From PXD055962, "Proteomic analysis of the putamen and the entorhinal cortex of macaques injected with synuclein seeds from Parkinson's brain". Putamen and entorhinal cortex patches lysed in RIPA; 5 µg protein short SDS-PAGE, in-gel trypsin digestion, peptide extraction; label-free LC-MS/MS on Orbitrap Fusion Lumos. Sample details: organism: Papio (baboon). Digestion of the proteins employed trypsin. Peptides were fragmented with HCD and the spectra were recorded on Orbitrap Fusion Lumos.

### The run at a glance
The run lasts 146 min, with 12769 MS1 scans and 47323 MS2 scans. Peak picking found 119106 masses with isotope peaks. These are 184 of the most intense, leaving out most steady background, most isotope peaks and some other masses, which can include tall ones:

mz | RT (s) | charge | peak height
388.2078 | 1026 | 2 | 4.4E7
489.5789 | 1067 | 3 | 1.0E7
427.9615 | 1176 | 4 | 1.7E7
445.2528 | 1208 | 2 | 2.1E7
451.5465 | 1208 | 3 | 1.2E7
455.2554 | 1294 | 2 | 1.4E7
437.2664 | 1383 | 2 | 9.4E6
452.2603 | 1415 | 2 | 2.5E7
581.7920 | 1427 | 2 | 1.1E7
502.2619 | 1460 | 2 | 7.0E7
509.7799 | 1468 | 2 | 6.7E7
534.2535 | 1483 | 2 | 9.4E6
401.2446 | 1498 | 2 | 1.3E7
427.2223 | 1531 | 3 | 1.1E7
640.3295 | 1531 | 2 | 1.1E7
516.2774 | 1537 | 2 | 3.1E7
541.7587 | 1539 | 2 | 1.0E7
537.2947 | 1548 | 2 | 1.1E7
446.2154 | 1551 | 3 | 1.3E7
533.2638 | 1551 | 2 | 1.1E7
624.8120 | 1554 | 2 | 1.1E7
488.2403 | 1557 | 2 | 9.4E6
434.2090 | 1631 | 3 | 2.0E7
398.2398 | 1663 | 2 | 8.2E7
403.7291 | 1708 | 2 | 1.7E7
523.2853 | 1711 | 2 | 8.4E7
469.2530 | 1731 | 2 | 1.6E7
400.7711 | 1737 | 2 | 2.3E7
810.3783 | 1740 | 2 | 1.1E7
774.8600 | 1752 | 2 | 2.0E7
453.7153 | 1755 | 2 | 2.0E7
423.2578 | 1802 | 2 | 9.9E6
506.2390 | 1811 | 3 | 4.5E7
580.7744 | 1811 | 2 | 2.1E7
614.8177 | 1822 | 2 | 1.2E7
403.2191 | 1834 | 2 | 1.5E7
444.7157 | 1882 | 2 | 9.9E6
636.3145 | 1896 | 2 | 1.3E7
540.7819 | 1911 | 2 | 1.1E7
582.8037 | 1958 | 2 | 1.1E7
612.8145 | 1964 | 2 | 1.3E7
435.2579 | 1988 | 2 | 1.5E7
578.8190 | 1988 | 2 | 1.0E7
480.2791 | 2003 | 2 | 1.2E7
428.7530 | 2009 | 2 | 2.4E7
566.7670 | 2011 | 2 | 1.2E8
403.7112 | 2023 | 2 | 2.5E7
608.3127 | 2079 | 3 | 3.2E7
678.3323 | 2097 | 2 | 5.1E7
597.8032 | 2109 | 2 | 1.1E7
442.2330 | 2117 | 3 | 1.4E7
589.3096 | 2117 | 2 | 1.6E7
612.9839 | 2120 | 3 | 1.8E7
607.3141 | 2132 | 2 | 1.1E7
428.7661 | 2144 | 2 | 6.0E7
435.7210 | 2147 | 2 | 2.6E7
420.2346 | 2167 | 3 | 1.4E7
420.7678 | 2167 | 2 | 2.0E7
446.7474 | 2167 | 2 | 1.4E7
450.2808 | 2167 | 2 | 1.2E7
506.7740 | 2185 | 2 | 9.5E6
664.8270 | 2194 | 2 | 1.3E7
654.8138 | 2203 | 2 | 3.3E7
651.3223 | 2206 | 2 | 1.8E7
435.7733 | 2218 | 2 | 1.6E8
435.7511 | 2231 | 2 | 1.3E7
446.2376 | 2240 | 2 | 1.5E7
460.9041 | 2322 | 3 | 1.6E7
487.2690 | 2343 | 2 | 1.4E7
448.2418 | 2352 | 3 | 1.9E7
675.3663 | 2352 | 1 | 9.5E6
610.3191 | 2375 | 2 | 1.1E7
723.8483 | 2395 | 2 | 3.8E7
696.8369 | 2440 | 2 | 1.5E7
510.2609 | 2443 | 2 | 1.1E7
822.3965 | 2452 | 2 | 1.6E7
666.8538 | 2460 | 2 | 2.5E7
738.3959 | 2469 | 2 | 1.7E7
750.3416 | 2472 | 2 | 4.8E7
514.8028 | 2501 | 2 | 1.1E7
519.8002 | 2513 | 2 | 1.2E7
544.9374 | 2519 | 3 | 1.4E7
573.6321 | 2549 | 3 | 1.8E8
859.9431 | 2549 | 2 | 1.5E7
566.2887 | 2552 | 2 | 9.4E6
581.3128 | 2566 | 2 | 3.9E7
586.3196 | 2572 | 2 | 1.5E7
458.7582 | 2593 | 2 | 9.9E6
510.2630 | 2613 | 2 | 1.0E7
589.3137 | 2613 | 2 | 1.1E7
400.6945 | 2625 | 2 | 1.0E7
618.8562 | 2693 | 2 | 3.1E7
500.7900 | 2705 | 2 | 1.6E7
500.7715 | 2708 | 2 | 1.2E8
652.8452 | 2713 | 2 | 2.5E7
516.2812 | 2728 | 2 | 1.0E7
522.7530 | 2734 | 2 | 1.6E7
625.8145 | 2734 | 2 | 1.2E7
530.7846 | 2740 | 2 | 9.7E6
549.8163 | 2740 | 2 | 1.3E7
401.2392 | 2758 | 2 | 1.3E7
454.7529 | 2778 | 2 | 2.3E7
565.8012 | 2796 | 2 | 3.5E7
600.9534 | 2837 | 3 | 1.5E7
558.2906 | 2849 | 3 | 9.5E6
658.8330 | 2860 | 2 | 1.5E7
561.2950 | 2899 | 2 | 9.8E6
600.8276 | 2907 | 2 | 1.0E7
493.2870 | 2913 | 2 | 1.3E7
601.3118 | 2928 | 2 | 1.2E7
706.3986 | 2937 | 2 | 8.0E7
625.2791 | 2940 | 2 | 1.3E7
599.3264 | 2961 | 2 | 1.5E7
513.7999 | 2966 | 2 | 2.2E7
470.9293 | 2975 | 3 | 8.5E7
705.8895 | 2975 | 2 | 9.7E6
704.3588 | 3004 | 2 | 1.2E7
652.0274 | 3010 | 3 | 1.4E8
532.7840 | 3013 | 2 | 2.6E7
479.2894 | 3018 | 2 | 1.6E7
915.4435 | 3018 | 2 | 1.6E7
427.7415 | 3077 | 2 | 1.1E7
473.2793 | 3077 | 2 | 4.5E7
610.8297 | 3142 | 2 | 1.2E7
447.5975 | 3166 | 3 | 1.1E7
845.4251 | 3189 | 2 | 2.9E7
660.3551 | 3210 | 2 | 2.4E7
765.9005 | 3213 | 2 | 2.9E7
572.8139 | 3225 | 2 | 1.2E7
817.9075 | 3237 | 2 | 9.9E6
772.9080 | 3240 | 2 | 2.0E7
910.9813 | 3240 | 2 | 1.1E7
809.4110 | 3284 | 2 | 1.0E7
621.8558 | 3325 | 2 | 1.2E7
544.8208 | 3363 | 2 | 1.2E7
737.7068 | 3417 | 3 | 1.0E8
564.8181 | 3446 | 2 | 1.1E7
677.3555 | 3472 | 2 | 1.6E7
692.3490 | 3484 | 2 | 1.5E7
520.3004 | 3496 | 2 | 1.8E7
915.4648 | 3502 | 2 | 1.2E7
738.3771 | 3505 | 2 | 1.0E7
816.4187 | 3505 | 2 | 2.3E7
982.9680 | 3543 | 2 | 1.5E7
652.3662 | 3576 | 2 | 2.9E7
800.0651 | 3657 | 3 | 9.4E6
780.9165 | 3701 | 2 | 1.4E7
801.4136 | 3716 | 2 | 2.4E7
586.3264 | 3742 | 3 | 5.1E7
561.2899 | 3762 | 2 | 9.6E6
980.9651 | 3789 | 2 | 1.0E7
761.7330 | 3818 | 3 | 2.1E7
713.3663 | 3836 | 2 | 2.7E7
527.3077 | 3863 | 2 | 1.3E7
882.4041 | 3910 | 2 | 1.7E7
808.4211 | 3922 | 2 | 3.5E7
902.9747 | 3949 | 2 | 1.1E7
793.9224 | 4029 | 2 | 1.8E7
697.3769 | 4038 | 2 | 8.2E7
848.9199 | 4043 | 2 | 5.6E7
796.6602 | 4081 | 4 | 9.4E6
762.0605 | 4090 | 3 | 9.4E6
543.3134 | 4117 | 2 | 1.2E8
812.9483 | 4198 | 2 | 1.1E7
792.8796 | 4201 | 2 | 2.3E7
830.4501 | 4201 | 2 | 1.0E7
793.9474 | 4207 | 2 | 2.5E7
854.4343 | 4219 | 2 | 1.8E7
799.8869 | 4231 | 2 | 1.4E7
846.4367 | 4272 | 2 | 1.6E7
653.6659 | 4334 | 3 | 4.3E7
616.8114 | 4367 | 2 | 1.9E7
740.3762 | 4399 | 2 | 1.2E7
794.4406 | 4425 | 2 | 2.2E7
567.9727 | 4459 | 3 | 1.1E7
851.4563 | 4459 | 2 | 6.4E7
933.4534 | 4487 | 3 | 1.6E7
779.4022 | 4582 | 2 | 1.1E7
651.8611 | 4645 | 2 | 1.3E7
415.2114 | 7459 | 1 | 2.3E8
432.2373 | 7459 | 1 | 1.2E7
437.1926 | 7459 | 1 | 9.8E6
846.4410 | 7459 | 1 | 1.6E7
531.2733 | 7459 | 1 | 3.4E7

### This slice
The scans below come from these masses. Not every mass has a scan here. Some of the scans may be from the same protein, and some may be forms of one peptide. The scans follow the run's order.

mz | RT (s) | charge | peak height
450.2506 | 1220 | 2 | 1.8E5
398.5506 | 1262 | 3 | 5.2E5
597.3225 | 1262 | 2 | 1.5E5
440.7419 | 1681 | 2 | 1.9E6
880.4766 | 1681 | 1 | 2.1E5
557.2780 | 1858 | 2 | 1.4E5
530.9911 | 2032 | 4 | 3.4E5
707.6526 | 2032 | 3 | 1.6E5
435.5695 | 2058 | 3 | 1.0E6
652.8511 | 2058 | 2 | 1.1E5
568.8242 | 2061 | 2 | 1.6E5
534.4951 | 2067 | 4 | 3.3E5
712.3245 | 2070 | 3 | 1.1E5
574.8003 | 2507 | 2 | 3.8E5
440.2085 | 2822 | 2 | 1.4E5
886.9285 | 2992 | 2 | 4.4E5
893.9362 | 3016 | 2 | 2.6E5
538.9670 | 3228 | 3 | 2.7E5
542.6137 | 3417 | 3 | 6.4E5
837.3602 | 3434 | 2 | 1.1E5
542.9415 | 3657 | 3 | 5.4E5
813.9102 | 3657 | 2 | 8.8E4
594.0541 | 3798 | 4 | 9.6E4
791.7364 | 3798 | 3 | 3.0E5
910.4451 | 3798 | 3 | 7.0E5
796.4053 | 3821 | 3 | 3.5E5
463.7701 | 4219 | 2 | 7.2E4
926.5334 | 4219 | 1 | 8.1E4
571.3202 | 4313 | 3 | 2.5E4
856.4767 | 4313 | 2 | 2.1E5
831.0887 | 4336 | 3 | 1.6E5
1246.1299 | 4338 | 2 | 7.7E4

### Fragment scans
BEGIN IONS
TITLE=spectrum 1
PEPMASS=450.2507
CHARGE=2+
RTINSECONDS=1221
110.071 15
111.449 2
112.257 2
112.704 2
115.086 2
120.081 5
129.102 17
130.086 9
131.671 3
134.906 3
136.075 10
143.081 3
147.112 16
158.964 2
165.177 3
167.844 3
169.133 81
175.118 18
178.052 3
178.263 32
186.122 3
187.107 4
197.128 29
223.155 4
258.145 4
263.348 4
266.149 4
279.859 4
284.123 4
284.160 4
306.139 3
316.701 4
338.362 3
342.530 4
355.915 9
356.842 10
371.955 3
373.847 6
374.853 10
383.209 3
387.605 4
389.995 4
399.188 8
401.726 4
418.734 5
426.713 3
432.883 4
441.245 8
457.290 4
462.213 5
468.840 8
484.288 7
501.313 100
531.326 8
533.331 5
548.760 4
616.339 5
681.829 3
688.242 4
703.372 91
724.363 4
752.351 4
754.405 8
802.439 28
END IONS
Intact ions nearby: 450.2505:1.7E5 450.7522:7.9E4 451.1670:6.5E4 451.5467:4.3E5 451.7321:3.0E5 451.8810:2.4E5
Assigned peaks: 175.12 y1, 501.31 y4, 616.34 y5, 703.37 y6, 802.44 y7, 401.73 y7(2+), 197.13 b2, 284.16 b3, 399.19 b4, 484.29 y4-17, 266.15 b3-18, 169.13 a2, 441.25 prec-18(2+), 187.11 int VS
Peptide call: PVSDPTKR
ID confidence: 98%
Protein: Ig-like domain-containing protein (A0A8I5N554, Papio anubis)

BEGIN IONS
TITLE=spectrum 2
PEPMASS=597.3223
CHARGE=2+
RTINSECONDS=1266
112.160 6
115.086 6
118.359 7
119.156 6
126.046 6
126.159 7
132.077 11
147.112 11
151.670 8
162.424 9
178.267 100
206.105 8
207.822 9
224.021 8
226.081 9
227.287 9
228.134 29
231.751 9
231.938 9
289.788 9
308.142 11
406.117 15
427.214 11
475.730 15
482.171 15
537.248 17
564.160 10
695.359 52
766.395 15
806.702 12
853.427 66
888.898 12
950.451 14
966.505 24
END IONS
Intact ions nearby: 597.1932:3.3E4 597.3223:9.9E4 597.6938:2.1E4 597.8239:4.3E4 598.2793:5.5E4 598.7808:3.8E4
Assigned peaks: 695.36 y6, 766.40 y7, 853.43 y8, 427.21 y8(2+), 966.51 y9, 228.13 b3
Peptide call: AGVISAPQSHAR
ID confidence: 90%
Protein: Synaptojanin-1 (SYNJ1, A0A2I3MT38, Papio anubis)

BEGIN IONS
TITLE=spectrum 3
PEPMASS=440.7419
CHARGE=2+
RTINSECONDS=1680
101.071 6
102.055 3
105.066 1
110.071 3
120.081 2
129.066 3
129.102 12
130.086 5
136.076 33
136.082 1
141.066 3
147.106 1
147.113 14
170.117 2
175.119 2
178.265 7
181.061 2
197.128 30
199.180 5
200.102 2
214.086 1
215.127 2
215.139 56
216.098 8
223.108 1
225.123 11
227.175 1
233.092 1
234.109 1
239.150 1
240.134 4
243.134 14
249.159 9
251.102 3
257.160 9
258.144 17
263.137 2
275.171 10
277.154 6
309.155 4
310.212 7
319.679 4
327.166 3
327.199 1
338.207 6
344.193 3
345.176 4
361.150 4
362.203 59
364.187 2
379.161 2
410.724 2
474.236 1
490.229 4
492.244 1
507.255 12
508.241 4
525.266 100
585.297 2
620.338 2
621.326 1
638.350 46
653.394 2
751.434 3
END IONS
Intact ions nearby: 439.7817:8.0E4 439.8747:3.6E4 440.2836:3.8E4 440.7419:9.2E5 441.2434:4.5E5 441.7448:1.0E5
Assigned peaks: 147.11 y1, 275.17 y2, 362.20 y3, 525.27 y4, 263.14 y4(2+), 638.35 y5, 319.68 y5(2+), 751.43 y6, 243.13 b2, 129.10 y1-18, 130.09 y1-17, 257.16 y2-18, 258.14 y2-17, 344.19 y3-18, 345.18 y3-17, 507.26 y4-18, 508.24 y4-17, 620.34 y5-18, 621.33 y5-17, 225.12 b2-18, 338.21 b3-18, 102.06 a1, 215.14 a2, 199.18 int LI-28, 216.10 int SQ, 223.11 int YS-28, 227.18 int LI, 233.09 int YS-18, 249.16 int IY-28, 251.10 int YS, 277.15 int IY, 361.15 int YSQ-18, 364.19 int IYS, 379.16 int YSQ, 492.24 int IYSQ, 101.07 imm(Q), 136.08 imm(Y)
Peptide call: ELIYSQK
ID confidence: 99%
Protein: Ig-like domain-containing protein (A0A8I5N554, Papio anubis)

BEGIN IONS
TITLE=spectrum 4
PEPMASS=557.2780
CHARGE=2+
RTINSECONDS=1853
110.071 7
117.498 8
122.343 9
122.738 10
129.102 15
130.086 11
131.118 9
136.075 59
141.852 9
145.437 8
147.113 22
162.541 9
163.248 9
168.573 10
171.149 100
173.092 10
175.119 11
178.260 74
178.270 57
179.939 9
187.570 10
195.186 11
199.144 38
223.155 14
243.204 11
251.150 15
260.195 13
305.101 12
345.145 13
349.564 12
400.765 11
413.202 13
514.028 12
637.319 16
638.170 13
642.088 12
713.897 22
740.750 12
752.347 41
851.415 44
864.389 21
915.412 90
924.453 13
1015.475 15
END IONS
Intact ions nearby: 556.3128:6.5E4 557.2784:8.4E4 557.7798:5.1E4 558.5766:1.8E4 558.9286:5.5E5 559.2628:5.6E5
Assigned peaks: 147.11 y1, 637.32 y5, 752.35 y6, 915.41 y7, 199.14 b2, 129.10 y1-18, 130.09 y1-17, 851.42 y7-64, 171.15 a2, 136.08 imm(Y)
Peptide call: VVYDTM[Oxidation]IEK
ID confidence: 98%
Protein: Receptor-type tyrosine-protein phosphatase zeta (PTPRZ1, A0A096MQ68, Papio anubis)

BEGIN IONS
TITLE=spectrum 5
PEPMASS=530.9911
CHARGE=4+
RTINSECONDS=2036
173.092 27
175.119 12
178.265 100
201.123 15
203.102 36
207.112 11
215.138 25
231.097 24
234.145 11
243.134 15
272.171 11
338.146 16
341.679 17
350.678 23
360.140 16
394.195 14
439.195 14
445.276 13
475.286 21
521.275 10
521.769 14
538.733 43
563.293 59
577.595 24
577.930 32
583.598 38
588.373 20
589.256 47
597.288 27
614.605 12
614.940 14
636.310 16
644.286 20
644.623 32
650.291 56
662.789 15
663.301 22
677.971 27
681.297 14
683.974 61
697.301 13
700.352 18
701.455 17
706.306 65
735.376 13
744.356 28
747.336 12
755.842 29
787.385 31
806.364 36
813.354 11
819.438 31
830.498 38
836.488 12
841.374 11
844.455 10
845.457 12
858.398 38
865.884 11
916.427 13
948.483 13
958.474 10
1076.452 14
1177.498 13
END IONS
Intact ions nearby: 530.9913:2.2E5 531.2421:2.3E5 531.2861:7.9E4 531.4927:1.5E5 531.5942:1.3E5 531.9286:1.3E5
Assigned peaks: 175.12 y1, 272.17 y2, 563.29 y5, 700.35 y6, 350.68 y6(2+), 787.39 y7, 394.20 y7(2+), 916.43 y8, 1076.45 y9, 538.73 y9(2+), 1177.50 y10, 589.26 y10(2+), 662.79 y11(2+), 706.31 y12(2+), 755.84 y13(2+), 806.36 y14(2+), 583.60 y15(3+), 650.29 y17(3+), 683.97 y18(3+), 173.09 b2, 697.30 y12-18(2+), 865.88 y15-18(2+), 201.12 int TV, 338.15 int AEH, 439.20 int TAEH
Peptide call: ATAEHTVSFTC[Carbamidomethyl]ESHGFSPR
ID confidence: 99%
Protein: Ig-like domain-containing protein (A0A8I5N554, Papio anubis)

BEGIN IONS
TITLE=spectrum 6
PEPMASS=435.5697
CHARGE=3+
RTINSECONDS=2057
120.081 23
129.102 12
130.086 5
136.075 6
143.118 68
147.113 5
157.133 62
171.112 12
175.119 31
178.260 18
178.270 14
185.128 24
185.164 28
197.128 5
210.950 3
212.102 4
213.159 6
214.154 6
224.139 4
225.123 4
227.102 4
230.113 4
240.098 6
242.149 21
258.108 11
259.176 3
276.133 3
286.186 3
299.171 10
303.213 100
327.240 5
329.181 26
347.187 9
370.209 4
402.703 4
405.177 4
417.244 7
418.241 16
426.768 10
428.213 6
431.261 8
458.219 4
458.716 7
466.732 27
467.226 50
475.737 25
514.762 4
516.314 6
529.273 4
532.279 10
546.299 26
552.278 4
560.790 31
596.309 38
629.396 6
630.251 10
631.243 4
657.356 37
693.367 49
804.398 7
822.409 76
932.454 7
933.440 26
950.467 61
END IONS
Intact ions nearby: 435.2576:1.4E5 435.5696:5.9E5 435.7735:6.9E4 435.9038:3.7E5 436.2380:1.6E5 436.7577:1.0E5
Assigned peaks: 175.12 y1, 303.21 y2, 418.24 y3, 546.30 y4, 693.37 y5, 347.19 y5(2+), 822.41 y6, 950.47 y7, 475.74 y7(2+), 532.28 y8(2+), 560.79 y9(2+), 596.31 y10(2+), 185.13 b2, 242.15 b3, 286.19 y2-17, 529.27 y4-17, 804.40 y6-18, 402.70 y6-18(2+), 932.45 y7-18, 933.44 y7-17, 466.73 y7-18(2+), 467.23 y7-17(2+), 552.28 y9-17(2+), 224.14 b3-18, 157.13 a2, 214.15 a3, 143.12 int GI-28, 171.11 int GI, 230.11 int QE-28, 240.10 int QE-18, 258.11 int QE, 276.13 int FQ, 299.17 int GIQ, 370.21 int AGIQ, 405.18 int QEF, 428.21 int GIQE, 120.08 imm(F)
Peptide call: LAGIQEFQDKR
ID confidence: 99%
Protein: Synaptojanin-1 (SYNJ1, A0A2I3MT38, Papio anubis)

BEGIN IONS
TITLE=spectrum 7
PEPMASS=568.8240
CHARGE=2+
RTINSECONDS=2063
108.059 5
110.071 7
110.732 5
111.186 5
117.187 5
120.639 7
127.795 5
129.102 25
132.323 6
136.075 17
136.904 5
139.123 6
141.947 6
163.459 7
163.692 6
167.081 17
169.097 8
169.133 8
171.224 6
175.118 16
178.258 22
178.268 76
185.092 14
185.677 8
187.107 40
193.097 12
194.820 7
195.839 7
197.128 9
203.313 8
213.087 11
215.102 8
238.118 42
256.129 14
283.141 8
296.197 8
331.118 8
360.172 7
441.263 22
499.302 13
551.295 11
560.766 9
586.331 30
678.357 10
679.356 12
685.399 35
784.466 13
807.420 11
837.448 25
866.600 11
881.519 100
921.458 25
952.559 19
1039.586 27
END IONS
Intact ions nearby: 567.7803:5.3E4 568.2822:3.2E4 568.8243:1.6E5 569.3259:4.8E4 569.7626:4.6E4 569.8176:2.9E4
Assigned peaks: 175.12 y1, 499.30 y5, 586.33 y6, 685.40 y7, 784.47 y8, 881.52 y9, 441.26 y9(2+), 952.56 y10, 1039.59 y11, 185.09 b2, 256.13 b3, 167.08 b2-18, 238.12 b3-18, 169.10 int AP, 169.13 int PV-28, 187.11 int VS, 197.13 int PV, 296.20 int PVV
Peptide call: PSAPVVSGPAVR
ID confidence: 99%
Protein: Ig-like domain-containing protein (A0A8I5N554, Papio anubis)

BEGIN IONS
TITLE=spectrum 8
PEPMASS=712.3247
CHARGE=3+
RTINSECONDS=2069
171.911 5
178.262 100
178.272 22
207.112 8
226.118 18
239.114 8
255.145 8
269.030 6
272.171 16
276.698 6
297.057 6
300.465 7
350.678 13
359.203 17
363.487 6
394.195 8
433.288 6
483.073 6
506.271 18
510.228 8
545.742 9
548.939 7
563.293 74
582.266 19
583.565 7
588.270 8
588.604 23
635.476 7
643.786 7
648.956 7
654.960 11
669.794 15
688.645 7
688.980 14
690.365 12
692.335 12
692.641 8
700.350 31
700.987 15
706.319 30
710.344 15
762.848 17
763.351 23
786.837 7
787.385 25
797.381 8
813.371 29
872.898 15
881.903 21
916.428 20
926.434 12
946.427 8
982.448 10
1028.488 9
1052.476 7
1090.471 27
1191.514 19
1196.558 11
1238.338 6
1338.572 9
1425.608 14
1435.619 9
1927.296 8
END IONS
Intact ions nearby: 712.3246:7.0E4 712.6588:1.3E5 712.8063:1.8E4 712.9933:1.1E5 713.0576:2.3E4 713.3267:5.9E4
Against scan 5, the neutral mass is about 14.02 Da heavier. Shared peaks include that scan's y2, y5, y6, y6(2+), y7, y7(2+) and y8. Moved by the same mass, divided by the ion's charge: that scan's y9 to 1090.47, y9(2+) to 545.74, y10 to 1191.51, y11(2+) to 669.79, y13(2+) to 762.85.
Assigned peaks: 272.17 y2, 359.20 y3, 506.27 y4, 563.29 y5, 700.35 y6, 350.68 y6(2+), 787.39 y7, 394.20 y7(2+), 916.43 y8, 1090.47 y9, 545.74 y9(2+), 1191.51 y10, 1338.57 y11, 669.79 y11(2+), 1425.61 y12, 762.85 y13(2+), 813.37 y14(2+), 881.90 y15(2+), 946.43 y16(2+), 654.96 y17(3+), 688.65 y18(3+), 510.23 b5, 710.34 b7, 797.38 b8, 1435.62 b13, 786.84 b14(2+), 255.15 y2-17, 872.90 y15-18(2+), 226.12 b3-18, 692.34 b7-18, 926.43 b9-18, 706.32 prec-18(3+), 239.11 int HT, 688.98 y18(3+) isotope, 763.35 y13(2+) isotope
Peptide call: ATAEHTVSFTC[Propionamide]ESHGFSPR
ID confidence: 90%
Protein: Ig-like domain-containing protein (A0A8I5N554, Papio anubis)

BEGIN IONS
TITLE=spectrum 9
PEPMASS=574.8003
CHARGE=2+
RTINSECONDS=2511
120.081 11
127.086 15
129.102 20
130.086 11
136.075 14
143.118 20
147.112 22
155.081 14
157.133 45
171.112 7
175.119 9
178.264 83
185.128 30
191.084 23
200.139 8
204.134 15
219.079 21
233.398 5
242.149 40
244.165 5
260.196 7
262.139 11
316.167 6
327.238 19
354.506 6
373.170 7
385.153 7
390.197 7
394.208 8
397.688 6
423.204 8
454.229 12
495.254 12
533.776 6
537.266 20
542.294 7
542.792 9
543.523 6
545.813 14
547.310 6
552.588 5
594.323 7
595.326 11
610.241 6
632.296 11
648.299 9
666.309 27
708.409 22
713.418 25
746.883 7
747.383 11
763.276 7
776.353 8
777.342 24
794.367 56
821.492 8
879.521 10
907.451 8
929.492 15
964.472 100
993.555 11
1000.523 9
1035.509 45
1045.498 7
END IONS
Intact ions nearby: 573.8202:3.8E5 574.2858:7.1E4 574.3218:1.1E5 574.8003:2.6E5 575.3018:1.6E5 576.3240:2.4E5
Compared with scan 6, the neutral mass is about 156.10 Da lighter. The peaks in common include that scan's b2 and b3. Shifted by that mass: scan 6's y2 to 147.11 (y1 here), y3 to 262.14 (y2 here), y4 to 390.20 (y3 here), y5 to 537.27 (y4 here), y6 to 666.31 (y5 here).
Assigned peaks: 147.11 y1, 262.14 y2, 390.20 y3, 537.27 y4, 666.31 y5, 794.37 y6, 397.69 y6(2+), 907.45 y7, 454.23 y7(2+), 964.47 y8, 1035.51 y9, 185.13 b2, 242.15 b3, 129.10 y1-18, 130.09 y1-17, 373.17 y3-17, 648.30 y5-18, 776.35 y6-18, 777.34 y6-17, 594.32 b6-18, 157.13 a2, 143.12 int GI-28, 171.11 int GI, 120.08 imm(F)
Peptide call: LAGIQEFQDK
ID confidence: 99%
Protein: Synaptojanin-1 (SYNJ1, A0A2I3MT38, Papio anubis)

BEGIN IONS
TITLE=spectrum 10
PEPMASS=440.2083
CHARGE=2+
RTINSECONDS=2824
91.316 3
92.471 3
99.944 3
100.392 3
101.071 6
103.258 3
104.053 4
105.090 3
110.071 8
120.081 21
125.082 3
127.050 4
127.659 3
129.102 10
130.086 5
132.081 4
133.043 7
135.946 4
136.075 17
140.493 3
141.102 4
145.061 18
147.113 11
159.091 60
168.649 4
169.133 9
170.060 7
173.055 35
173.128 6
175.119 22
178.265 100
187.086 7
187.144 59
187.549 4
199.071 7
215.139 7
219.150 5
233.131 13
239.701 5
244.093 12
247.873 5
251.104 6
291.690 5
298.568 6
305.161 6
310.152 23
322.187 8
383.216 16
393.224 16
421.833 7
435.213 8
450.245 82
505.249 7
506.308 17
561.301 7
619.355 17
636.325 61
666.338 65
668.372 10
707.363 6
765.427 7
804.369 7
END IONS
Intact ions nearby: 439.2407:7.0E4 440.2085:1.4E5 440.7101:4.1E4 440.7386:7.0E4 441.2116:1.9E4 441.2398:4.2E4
Assigned peaks: 175.12 y1, 636.33 y5, 707.36 y6, 173.06 b2, 244.09 b3, 310.15 y5-17(2+), 145.06 a2, 104.05 imm(M)
Peptide call: DGARSMSR
ID confidence: 70%
Protein: a variant or close relative of Synaptojanin-1 (SYNJ1, A0A2I3MT38, Papio anubis), if the peptide is right

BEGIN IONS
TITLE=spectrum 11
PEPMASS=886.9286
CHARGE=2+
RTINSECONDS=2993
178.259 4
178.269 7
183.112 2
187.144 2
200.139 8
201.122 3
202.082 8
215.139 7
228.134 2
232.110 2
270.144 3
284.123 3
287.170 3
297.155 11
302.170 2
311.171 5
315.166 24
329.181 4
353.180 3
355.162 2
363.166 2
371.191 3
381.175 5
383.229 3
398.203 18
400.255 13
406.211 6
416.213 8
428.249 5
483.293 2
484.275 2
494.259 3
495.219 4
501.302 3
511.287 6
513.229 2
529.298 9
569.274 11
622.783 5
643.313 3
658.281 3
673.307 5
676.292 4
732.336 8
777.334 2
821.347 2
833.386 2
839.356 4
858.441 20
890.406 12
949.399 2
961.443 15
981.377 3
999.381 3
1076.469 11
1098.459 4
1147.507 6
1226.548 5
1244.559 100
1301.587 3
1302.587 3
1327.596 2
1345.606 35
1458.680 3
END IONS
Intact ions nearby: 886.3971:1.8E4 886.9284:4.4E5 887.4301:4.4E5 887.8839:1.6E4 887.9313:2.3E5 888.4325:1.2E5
Assigned peaks: 406.21 y3, 569.27 y4, 732.34 y5, 833.39 y6, 890.41 y7, 961.44 y8, 1076.47 y9, 1147.51 y10, 1244.56 y11, 622.78 y11(2+), 1345.61 y12, 673.31 y12(2+), 1458.68 y13, 201.12 b2, 315.17 b3, 428.25 b4, 529.30 b5, 1226.55 y11-18, 1327.60 y12-18, 183.11 b2-18, 297.16 b3-18, 511.29 b5-18, 287.17 a3, 400.26 a4, 501.30 a5, 187.14 int IT-28, 200.14 int NI-28, 202.08 int SN, 215.14 int IT, 228.13 int NI, 270.14 int TPA, 284.12 int PAD, 311.17 int NIT-18, 329.18 int NIT, 355.16 int PADA, 383.23 int ITPA, 416.21 int SNIT, 513.23 int PADAGT
Peptide call: ISNITPADAGTYYC[Carbamidomethyl]VK
ID confidence: 99%
Protein: Ig-like domain-containing protein (A0A8I5N554, Papio anubis)

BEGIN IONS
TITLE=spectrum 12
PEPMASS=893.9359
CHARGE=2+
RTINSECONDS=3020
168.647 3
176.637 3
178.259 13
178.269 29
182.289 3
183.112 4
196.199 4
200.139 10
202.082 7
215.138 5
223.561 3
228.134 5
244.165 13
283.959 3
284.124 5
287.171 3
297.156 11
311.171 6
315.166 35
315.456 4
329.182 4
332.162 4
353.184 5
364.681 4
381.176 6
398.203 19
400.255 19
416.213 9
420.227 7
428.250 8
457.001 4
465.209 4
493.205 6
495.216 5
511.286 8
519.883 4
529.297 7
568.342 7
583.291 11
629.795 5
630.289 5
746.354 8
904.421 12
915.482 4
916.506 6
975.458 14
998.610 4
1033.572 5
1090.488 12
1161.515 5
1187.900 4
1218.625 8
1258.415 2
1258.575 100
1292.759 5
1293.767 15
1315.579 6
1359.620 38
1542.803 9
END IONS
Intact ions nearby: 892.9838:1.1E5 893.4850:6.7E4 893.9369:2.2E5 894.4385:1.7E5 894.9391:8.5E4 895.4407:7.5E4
Against scan 11, the neutral mass is about 14.01 Da heavier. Recurring here: scan 11's b3, b4 and b5. Moved by the same mass: scan 11's y3 to 420.23, y4 to 583.29, y5 to 746.35, y7 to 904.42, y8 to 975.46.
Assigned peaks: 420.23 y3, 583.29 y4, 746.35 y5, 904.42 y7, 975.46 y8, 1090.49 y9, 1161.52 y10, 1258.58 y11, 629.80 y11(2+), 1359.62 y12, 315.17 b3, 428.25 b4, 529.30 b5, 183.11 b2-18, 297.16 b3-18, 511.29 b5-18, 287.17 a3, 400.26 a4, 200.14 int NI-28, 202.08 int SN, 215.14 int IT, 228.13 int NI, 284.12 int PAD, 311.17 int NIT-18, 329.18 int NIT, 416.21 int SNIT
Peptide call: ISNITPADAGTYYC[Propionamide]VK
ID confidence: 75%
Protein: Ig-like domain-containing protein (A0A8I5N554, Papio anubis), if the peptide is right

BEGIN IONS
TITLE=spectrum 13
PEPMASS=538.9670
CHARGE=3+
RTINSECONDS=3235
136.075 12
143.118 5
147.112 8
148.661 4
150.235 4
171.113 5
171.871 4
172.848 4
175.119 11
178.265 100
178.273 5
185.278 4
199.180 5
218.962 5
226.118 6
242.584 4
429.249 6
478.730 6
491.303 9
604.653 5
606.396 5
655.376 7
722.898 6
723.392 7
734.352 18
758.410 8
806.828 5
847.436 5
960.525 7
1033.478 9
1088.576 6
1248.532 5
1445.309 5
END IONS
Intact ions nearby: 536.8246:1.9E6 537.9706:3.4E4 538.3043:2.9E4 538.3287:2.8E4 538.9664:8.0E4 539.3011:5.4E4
Assigned peaks: 147.11 y1, 734.35 y6, 847.44 y7, 960.53 y8, 1088.58 y9, 722.90 y12(2+), 758.41 y13(2+), 171.11 b2, 655.38 b6, 143.12 a2
Peptide call: VADKIQLINNMLDK
ID confidence: 99%
Protein: Phosphoglycerate kinase (A0A2I3MH89, Papio anubis)

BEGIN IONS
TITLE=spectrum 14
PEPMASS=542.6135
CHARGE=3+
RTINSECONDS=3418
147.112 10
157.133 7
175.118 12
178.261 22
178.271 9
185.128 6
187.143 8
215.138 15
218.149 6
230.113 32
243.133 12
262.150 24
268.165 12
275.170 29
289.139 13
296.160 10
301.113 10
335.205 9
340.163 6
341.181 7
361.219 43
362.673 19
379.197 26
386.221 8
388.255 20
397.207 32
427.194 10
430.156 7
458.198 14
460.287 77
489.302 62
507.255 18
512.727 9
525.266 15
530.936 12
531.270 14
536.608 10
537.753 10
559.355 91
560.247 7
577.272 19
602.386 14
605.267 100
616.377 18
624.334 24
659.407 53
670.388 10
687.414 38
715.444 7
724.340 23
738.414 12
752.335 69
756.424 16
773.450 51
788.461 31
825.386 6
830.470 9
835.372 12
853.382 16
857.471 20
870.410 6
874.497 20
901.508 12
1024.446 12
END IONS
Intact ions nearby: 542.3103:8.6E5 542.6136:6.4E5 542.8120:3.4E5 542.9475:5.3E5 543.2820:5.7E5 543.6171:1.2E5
Assigned peaks: 147.11 y1, 218.15 y2, 275.17 y3, 388.26 y4, 489.30 y5, 602.39 y6, 659.41 y7, 773.45 y8, 874.50 y9, 458.20 b4, 605.27 b5, 752.34 b6, 853.38 b7, 427.19 b7(2+), 1024.45 b9, 512.73 b9(2+), 756.42 y8-17, 857.47 y9-17, 835.37 b7-18, 577.27 a5, 724.34 a6, 825.39 a7, 536.61 prec-18(3+), 187.14 int LT-28, 215.14 int LT
Peptide call: DREGFFTNGLTLGAK
ID confidence: 99%
Protein: Profilin (A0A8I5NQ39, Papio anubis)

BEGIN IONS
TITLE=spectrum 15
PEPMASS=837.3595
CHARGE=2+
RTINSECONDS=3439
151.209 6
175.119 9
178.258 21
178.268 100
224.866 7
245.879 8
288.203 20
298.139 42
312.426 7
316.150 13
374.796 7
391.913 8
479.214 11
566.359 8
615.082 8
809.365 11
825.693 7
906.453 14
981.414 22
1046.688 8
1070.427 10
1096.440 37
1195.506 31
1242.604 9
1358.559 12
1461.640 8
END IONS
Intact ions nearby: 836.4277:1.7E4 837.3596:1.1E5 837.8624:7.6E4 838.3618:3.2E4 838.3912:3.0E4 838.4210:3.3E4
Assigned peaks: none made
Peptide call: no confident match

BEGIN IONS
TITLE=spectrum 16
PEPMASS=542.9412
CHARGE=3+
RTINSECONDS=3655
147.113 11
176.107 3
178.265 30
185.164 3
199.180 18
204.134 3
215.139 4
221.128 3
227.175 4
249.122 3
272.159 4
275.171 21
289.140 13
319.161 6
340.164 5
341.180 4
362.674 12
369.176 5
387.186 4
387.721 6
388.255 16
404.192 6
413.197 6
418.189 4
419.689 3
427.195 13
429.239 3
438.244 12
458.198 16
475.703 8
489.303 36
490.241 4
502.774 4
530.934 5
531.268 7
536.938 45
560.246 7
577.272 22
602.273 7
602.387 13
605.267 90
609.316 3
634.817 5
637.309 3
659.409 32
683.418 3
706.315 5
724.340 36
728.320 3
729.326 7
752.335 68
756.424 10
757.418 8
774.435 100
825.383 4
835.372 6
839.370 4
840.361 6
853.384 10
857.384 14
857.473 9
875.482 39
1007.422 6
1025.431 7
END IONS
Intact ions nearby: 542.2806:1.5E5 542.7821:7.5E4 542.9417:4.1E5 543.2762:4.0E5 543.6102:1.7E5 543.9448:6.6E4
Relative to scan 14, this peptide measures about 0.98 Da heavier. The peaks in common include scan 14's b7, b7(2+), y1, y3, y4, y5, y6 and y7. Moved by the same mass: that scan's b9 to 1025.43, y8 to 774.44, y9 to 875.48.
Assigned peaks: 147.11 y1, 275.17 y3, 388.26 y4, 489.30 y5, 602.39 y6, 659.41 y7, 774.44 y8, 387.72 y8(2+), 875.48 y9, 438.24 y9(2+), 458.20 b4, 605.27 b5, 752.34 b6, 853.38 b7, 427.20 b7(2+), 1025.43 b9, 756.42 y8-18, 857.47 y9-18, 429.24 y9-18(2+), 502.77 y10-18(2+), 835.37 b7-18, 418.19 b7-18(2+), 475.70 b8-18(2+), 1007.42 b9-18, 577.27 a5, 724.34 a6, 825.38 a7, 536.94 prec-18(3+), 215.14 int LT, 221.13 int FT-28, 249.12 int FT, 272.16 int GLT, 387.19 int TN[Deamidated]GL, 490.24 int REGF
Peptide call: DREGFFTN[Deamidated]GLTLGAK
ID confidence: 99%
Protein: Profilin (A0A8I5NQ39, Papio anubis)

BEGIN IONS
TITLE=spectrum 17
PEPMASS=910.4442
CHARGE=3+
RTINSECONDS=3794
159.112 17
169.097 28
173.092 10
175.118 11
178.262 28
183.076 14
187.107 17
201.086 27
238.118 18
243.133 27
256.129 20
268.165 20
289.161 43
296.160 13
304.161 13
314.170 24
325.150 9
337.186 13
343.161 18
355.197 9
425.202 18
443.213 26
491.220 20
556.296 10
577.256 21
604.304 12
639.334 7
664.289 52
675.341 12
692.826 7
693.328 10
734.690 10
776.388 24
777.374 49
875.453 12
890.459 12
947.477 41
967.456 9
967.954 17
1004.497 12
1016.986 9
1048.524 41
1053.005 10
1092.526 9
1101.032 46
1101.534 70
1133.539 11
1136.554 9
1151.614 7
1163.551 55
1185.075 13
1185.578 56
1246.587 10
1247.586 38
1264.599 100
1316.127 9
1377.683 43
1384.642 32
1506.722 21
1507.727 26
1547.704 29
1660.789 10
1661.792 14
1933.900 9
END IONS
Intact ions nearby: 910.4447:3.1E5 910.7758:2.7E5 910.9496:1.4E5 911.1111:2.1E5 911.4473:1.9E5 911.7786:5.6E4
Assigned peaks: 175.12 y1, 289.16 y2, 491.22 y4, 604.30 y5, 675.34 y6, 776.39 y7, 875.45 y8, 1004.50 y9, 1133.54 y10, 1247.59 y11, 1384.64 y12, 692.83 y12(2+), 1547.70 y13, 1660.79 y14, 1933.90 y16, 967.46 y16(2+), 1016.99 y17(2+), 1101.03 y19(2+), 1136.55 y20(2+), 1185.08 y21(2+), 187.11 b2, 1092.53 y19-17(2+), 169.10 b2-18, 256.13 b3-18, 343.16 b4-18, 159.11 a2, 268.17 int PAV, 337.19 int PAPA, 355.20 int PAVS, 693.33 y12(2+) isotope, 967.95 y16(2+) isotope, 1101.53 y19(2+) isotope, 1661.79 y14 isotope
Peptide call: VSSSPAPAVSWLYHNEEVTAISDNR
ID confidence: 99%
Protein: Neural cell adhesion molecule 2 (NCAM2, A0A096NAB5, Papio anubis)

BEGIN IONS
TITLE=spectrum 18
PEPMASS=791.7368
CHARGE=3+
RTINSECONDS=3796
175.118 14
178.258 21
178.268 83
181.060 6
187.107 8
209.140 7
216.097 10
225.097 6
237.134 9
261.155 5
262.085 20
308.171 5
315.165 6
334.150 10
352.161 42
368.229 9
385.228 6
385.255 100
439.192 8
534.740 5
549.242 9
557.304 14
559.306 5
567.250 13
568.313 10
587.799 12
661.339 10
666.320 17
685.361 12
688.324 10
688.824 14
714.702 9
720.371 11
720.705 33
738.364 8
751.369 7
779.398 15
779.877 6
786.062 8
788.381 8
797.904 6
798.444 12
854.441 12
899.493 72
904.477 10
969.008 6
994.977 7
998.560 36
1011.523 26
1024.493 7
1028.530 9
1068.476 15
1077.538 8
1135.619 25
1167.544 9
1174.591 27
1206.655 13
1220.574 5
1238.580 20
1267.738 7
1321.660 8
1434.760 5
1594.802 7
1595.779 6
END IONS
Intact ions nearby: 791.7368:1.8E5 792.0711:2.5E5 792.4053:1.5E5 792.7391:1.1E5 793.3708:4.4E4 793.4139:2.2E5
Assigned peaks: 175.12 y1, 385.26 y3, 557.30 y5, 685.36 y6, 798.44 y7, 899.49 y8, 998.56 y9, 1135.62 y10, 568.31 y10(2+), 1206.66 y11, 1434.76 y13, 1594.80 y14, 797.90 y14(2+), 854.44 y15(2+), 1011.52 y18(2+), 720.37 y19(3+), 352.16 b3, 439.19 b4, 567.25 b5, 666.32 b6, 779.40 b7, 1068.48 b9, 534.74 b9(2+), 1167.54 b10, 1238.58 b11, 688.32 b12(2+), 788.38 b14(2+), 994.98 b18(2+), 368.23 y3-17, 559.31 y10-18(2+), 334.15 b3-18, 549.24 b5-18, 1220.57 b11-18, 187.11 a2, 786.06 prec-17(3+), 209.14 int VH-28, 216.10 int SQ, 225.10 int HS, 237.13 int VH, 308.17 int VAH, 315.17 int SQV, 688.82 b12(2+) isotope
Peptide call: DVHSQVIC[Carbamidomethyl]EVAHVTLQGDPLR
ID confidence: 99%
Protein: Ig-like domain-containing protein (A0A8I5N554, Papio anubis)

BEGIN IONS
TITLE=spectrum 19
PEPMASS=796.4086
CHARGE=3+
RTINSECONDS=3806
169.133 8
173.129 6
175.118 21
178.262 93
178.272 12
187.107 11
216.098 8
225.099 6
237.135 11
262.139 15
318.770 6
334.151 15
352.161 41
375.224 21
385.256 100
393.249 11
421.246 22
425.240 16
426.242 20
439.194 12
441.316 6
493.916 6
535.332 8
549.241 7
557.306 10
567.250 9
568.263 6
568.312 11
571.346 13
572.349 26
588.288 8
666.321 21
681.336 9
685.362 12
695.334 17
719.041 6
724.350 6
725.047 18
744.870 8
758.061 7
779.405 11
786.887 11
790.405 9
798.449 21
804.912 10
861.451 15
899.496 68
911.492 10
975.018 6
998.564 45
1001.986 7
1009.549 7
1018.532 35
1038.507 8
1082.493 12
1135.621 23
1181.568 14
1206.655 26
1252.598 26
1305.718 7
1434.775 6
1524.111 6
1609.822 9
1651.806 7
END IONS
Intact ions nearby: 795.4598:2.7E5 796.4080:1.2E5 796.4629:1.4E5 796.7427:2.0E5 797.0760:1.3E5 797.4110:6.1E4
Against scan 18, the neutral mass is about 14.02 Da heavier. The peaks in common include that scan's y6, y7, y8, y9, y10, y10(2+), y11 and y13. Moved by the same mass, divided by the ion's charge: scan 18's b9 to 1082.49, b10 to 1181.57, b11 to 1252.60, b12(2+) to 695.33, b18(2+) to 1001.99.
Assigned peaks: 175.12 y1, 385.26 y3, 557.31 y5, 685.36 y6, 798.45 y7, 899.50 y8, 998.56 y9, 1135.62 y10, 568.31 y10(2+), 1206.66 y11, 1305.72 y12, 1434.78 y13, 804.91 y14(2+), 861.45 y15(2+), 975.02 y17(2+), 1018.53 y18(2+), 725.05 y19(3+), 352.16 b3, 439.19 b4, 567.25 b5, 666.32 b6, 779.41 b7, 1082.49 b9, 1181.57 b10, 1252.60 b11, 695.33 b12(2+), 744.87 b13(2+), 1001.99 b18(2+), 334.15 b3-18, 549.24 b5-18, 187.11 a2, 790.41 prec-18(3+), 216.10 int SQ, 225.10 int HS, 237.14 int VH
Peptide call: DVHSQVIC[Propionamide]EVAHVTLQGDPLR
ID confidence: 90%
Protein: Ig-like domain-containing protein (A0A8I5N554, Papio anubis)

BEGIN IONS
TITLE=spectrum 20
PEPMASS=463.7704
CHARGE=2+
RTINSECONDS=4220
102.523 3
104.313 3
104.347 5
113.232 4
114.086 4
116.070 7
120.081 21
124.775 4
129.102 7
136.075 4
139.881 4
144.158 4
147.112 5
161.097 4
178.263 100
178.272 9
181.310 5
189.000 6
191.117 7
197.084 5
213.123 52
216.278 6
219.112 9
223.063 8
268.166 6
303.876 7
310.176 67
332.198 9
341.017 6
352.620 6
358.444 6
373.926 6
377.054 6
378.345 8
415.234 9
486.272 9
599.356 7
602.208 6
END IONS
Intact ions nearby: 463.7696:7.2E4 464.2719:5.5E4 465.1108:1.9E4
Assigned peaks: 116.07 y1, 213.12 y2, 310.18 y3, 219.11 b2, 332.20 b3, 486.27 b5-18, 599.36 b6-18, 191.12 a2, 120.08 imm(F)
Peptide call: FAIATLPPP
ID confidence: 99%
Protein: Proteasome subunit beta (PSMB6, A0A2I3MSP6, Papio anubis)

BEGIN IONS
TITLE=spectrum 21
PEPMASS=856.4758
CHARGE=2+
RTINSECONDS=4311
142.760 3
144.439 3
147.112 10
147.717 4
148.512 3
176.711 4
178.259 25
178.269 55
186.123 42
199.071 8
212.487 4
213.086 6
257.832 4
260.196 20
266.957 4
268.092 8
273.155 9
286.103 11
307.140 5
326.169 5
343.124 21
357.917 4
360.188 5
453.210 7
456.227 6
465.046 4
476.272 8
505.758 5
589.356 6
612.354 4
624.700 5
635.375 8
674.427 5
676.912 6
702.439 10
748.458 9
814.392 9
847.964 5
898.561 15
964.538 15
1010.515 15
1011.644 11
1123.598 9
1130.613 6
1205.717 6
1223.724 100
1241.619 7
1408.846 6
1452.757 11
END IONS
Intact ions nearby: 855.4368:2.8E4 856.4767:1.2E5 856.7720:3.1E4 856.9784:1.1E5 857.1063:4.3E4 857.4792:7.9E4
Assigned peaks: 147.11 y1, 260.20 y2, 476.27 y4, 589.36 y5, 702.44 y6, 898.56 y8, 1011.64 y9, 1223.72 y11, 1408.85 y13, 814.39 b8, 456.23 b9(2+), 1010.52 b10, 505.76 b10(2+), 1123.60 b11, 1452.76 b14, 1205.72 y11-18, 199.07 b2-18, 286.10 b3-18, 343.12 b4-18, 847.96 prec-17(2+), 186.12 int GK, 213.09 int PD, 273.16 int SGK, 326.17 int PDL, 360.19 int SSGK, 635.38 int PDLPVL
Peptide call: [Acetyl]-SSSGKPDLPVLLTDLK
ID confidence: 99%
Protein: aldehyde dehydrogenase (NAD(+)) (ALDH1A1, A0A096P1S4, Papio anubis)

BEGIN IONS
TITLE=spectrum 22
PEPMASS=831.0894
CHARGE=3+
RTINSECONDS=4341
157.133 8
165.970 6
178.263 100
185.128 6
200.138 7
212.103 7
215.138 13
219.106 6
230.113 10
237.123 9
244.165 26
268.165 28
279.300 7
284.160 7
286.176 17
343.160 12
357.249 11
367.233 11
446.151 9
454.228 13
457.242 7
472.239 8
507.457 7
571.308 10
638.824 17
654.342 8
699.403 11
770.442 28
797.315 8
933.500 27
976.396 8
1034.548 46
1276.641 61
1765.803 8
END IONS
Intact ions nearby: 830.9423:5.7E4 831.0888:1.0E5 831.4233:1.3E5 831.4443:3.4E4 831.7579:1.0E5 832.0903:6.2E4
Assigned peaks: 244.17 y2, 357.25 y3, 699.40 y6, 770.44 y7, 933.50 y8, 1034.55 y9, 472.24 b4, 571.31 b5, 454.23 b4-18, 215.14 a2, 343.16 int NDI, 446.15 int DTND, 457.24 int TQVQ
Peptide call: EITQVQSLDTNDITYADLNLPK
ID confidence: 90%
Protein: Ig-like domain-containing protein (A0A8I5N554, Papio anubis)

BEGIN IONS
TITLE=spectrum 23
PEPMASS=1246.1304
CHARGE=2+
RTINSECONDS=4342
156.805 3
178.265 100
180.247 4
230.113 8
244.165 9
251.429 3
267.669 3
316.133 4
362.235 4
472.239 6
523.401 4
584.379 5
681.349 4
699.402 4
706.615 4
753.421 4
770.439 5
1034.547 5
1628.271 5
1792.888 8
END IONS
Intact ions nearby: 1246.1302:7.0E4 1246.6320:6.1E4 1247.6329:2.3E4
The same neutral mass as scan 22, in a different charge state and at about the same time. Shared peaks include scan 22's b4, y2, y6, y7 and y9.
Assigned peaks: 244.17 y2, 584.38 y5, 699.40 y6, 770.44 y7, 1034.55 y9, 472.24 b4, 681.35 b6-18
Peptide call: EITQVQSLDTNDITYADLNLPK
ID confidence: 90%
Protein: Ig-like domain-containing protein (A0A8I5N554, Papio anubis)

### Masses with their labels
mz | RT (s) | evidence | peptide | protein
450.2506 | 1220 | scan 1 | PVSDPTKR | Ig-like domain-containing protein (A0A8I5N554)
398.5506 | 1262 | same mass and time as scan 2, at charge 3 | AGVISAPQSHAR | SYNJ1
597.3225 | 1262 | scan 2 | AGVISAPQSHAR | SYNJ1
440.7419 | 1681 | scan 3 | ELIYSQK | Ig-like domain-containing protein (A0A8I5N554)
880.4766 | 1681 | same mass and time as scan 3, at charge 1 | ELIYSQK | Ig-like domain-containing protein (A0A8I5N554)
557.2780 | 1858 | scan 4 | VVYDTM[Oxidation]IEK | PTPRZ1
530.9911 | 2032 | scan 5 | ATAEHTVSFTC[Carbamidomethyl]ESHGFSPR | Ig-like domain-containing protein (A0A8I5N554)
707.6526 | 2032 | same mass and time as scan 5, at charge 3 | ATAEHTVSFTC[Carbamidomethyl]ESHGFSPR | Ig-like domain-containing protein (A0A8I5N554)
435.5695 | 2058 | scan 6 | LAGIQEFQDKR | SYNJ1
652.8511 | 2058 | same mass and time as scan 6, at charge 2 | LAGIQEFQDKR | SYNJ1
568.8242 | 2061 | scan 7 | PSAPVVSGPAVR | Ig-like domain-containing protein (A0A8I5N554)
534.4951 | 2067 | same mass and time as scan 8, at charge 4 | ATAEHTVSFTC[Propionamide]ESHGFSPR | Ig-like domain-containing protein (A0A8I5N554)
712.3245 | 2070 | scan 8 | ATAEHTVSFTC[Propionamide]ESHGFSPR | Ig-like domain-containing protein (A0A8I5N554)
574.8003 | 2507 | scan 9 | LAGIQEFQDK | SYNJ1
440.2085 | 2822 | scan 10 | DGARSMSR (uncertain) | a variant or close relative of SYNJ1, if the peptide is right
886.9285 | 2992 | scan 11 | ISNITPADAGTYYC[Carbamidomethyl]VK | Ig-like domain-containing protein (A0A8I5N554)
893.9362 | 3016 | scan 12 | ISNITPADAGTYYC[Propionamide]VK (uncertain) | Ig-like domain-containing protein (A0A8I5N554), if the peptide is right
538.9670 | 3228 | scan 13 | VADKIQLINNMLDK | Phosphoglycerate kinase (A0A2I3MH89)
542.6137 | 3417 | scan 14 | DREGFFTNGLTLGAK | Profilin (A0A8I5NQ39)
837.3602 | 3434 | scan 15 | not assigned | -
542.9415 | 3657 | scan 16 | DREGFFTN[Deamidated]GLTLGAK | Profilin (A0A8I5NQ39)
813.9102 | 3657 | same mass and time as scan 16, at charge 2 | DREGFFTN[Deamidated]GLTLGAK | Profilin (A0A8I5NQ39)
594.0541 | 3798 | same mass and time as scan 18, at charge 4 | DVHSQVIC[Carbamidomethyl]EVAHVTLQGDPLR | Ig-like domain-containing protein (A0A8I5N554)
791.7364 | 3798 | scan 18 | DVHSQVIC[Carbamidomethyl]EVAHVTLQGDPLR | Ig-like domain-containing protein (A0A8I5N554)
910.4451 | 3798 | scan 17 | VSSSPAPAVSWLYHNEEVTAISDNR | NCAM2
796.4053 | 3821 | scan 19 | DVHSQVIC[Propionamide]EVAHVTLQGDPLR | Ig-like domain-containing protein (A0A8I5N554)
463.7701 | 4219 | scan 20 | FAIATLPPP | PSMB6
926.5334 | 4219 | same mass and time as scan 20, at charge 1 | FAIATLPPP | PSMB6
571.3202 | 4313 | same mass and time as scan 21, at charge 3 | [Acetyl]-SSSGKPDLPVLLTDLK | ALDH1A1
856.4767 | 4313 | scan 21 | [Acetyl]-SSSGKPDLPVLLTDLK | ALDH1A1
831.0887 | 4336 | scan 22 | EITQVQSLDTNDITYADLNLPK | Ig-like domain-containing protein (A0A8I5N554)
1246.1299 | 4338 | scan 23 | EITQVQSLDTNDITYADLNLPK | Ig-like domain-containing protein (A0A8I5N554)

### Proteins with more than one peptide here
- Scans 1, 3, 5, 7, 8, 11, 18, 19, 22 and 23: 7 peptides of Ig-like domain-containing protein (A0A8I5N554, Papio anubis). These scans cover residues 77-83, 92-99, 108-123, 147-177, 220-240 and 418-439 of its 507 residues. Scan 12 may belong here too.
- Scans 2, 6 and 9: 3 peptides of Synaptojanin-1 (SYNJ1, A0A2I3MT38, Papio anubis). These scans cover residues 646-656 and 1280-1291 of its 1389 residues. Scan 10 may belong here too.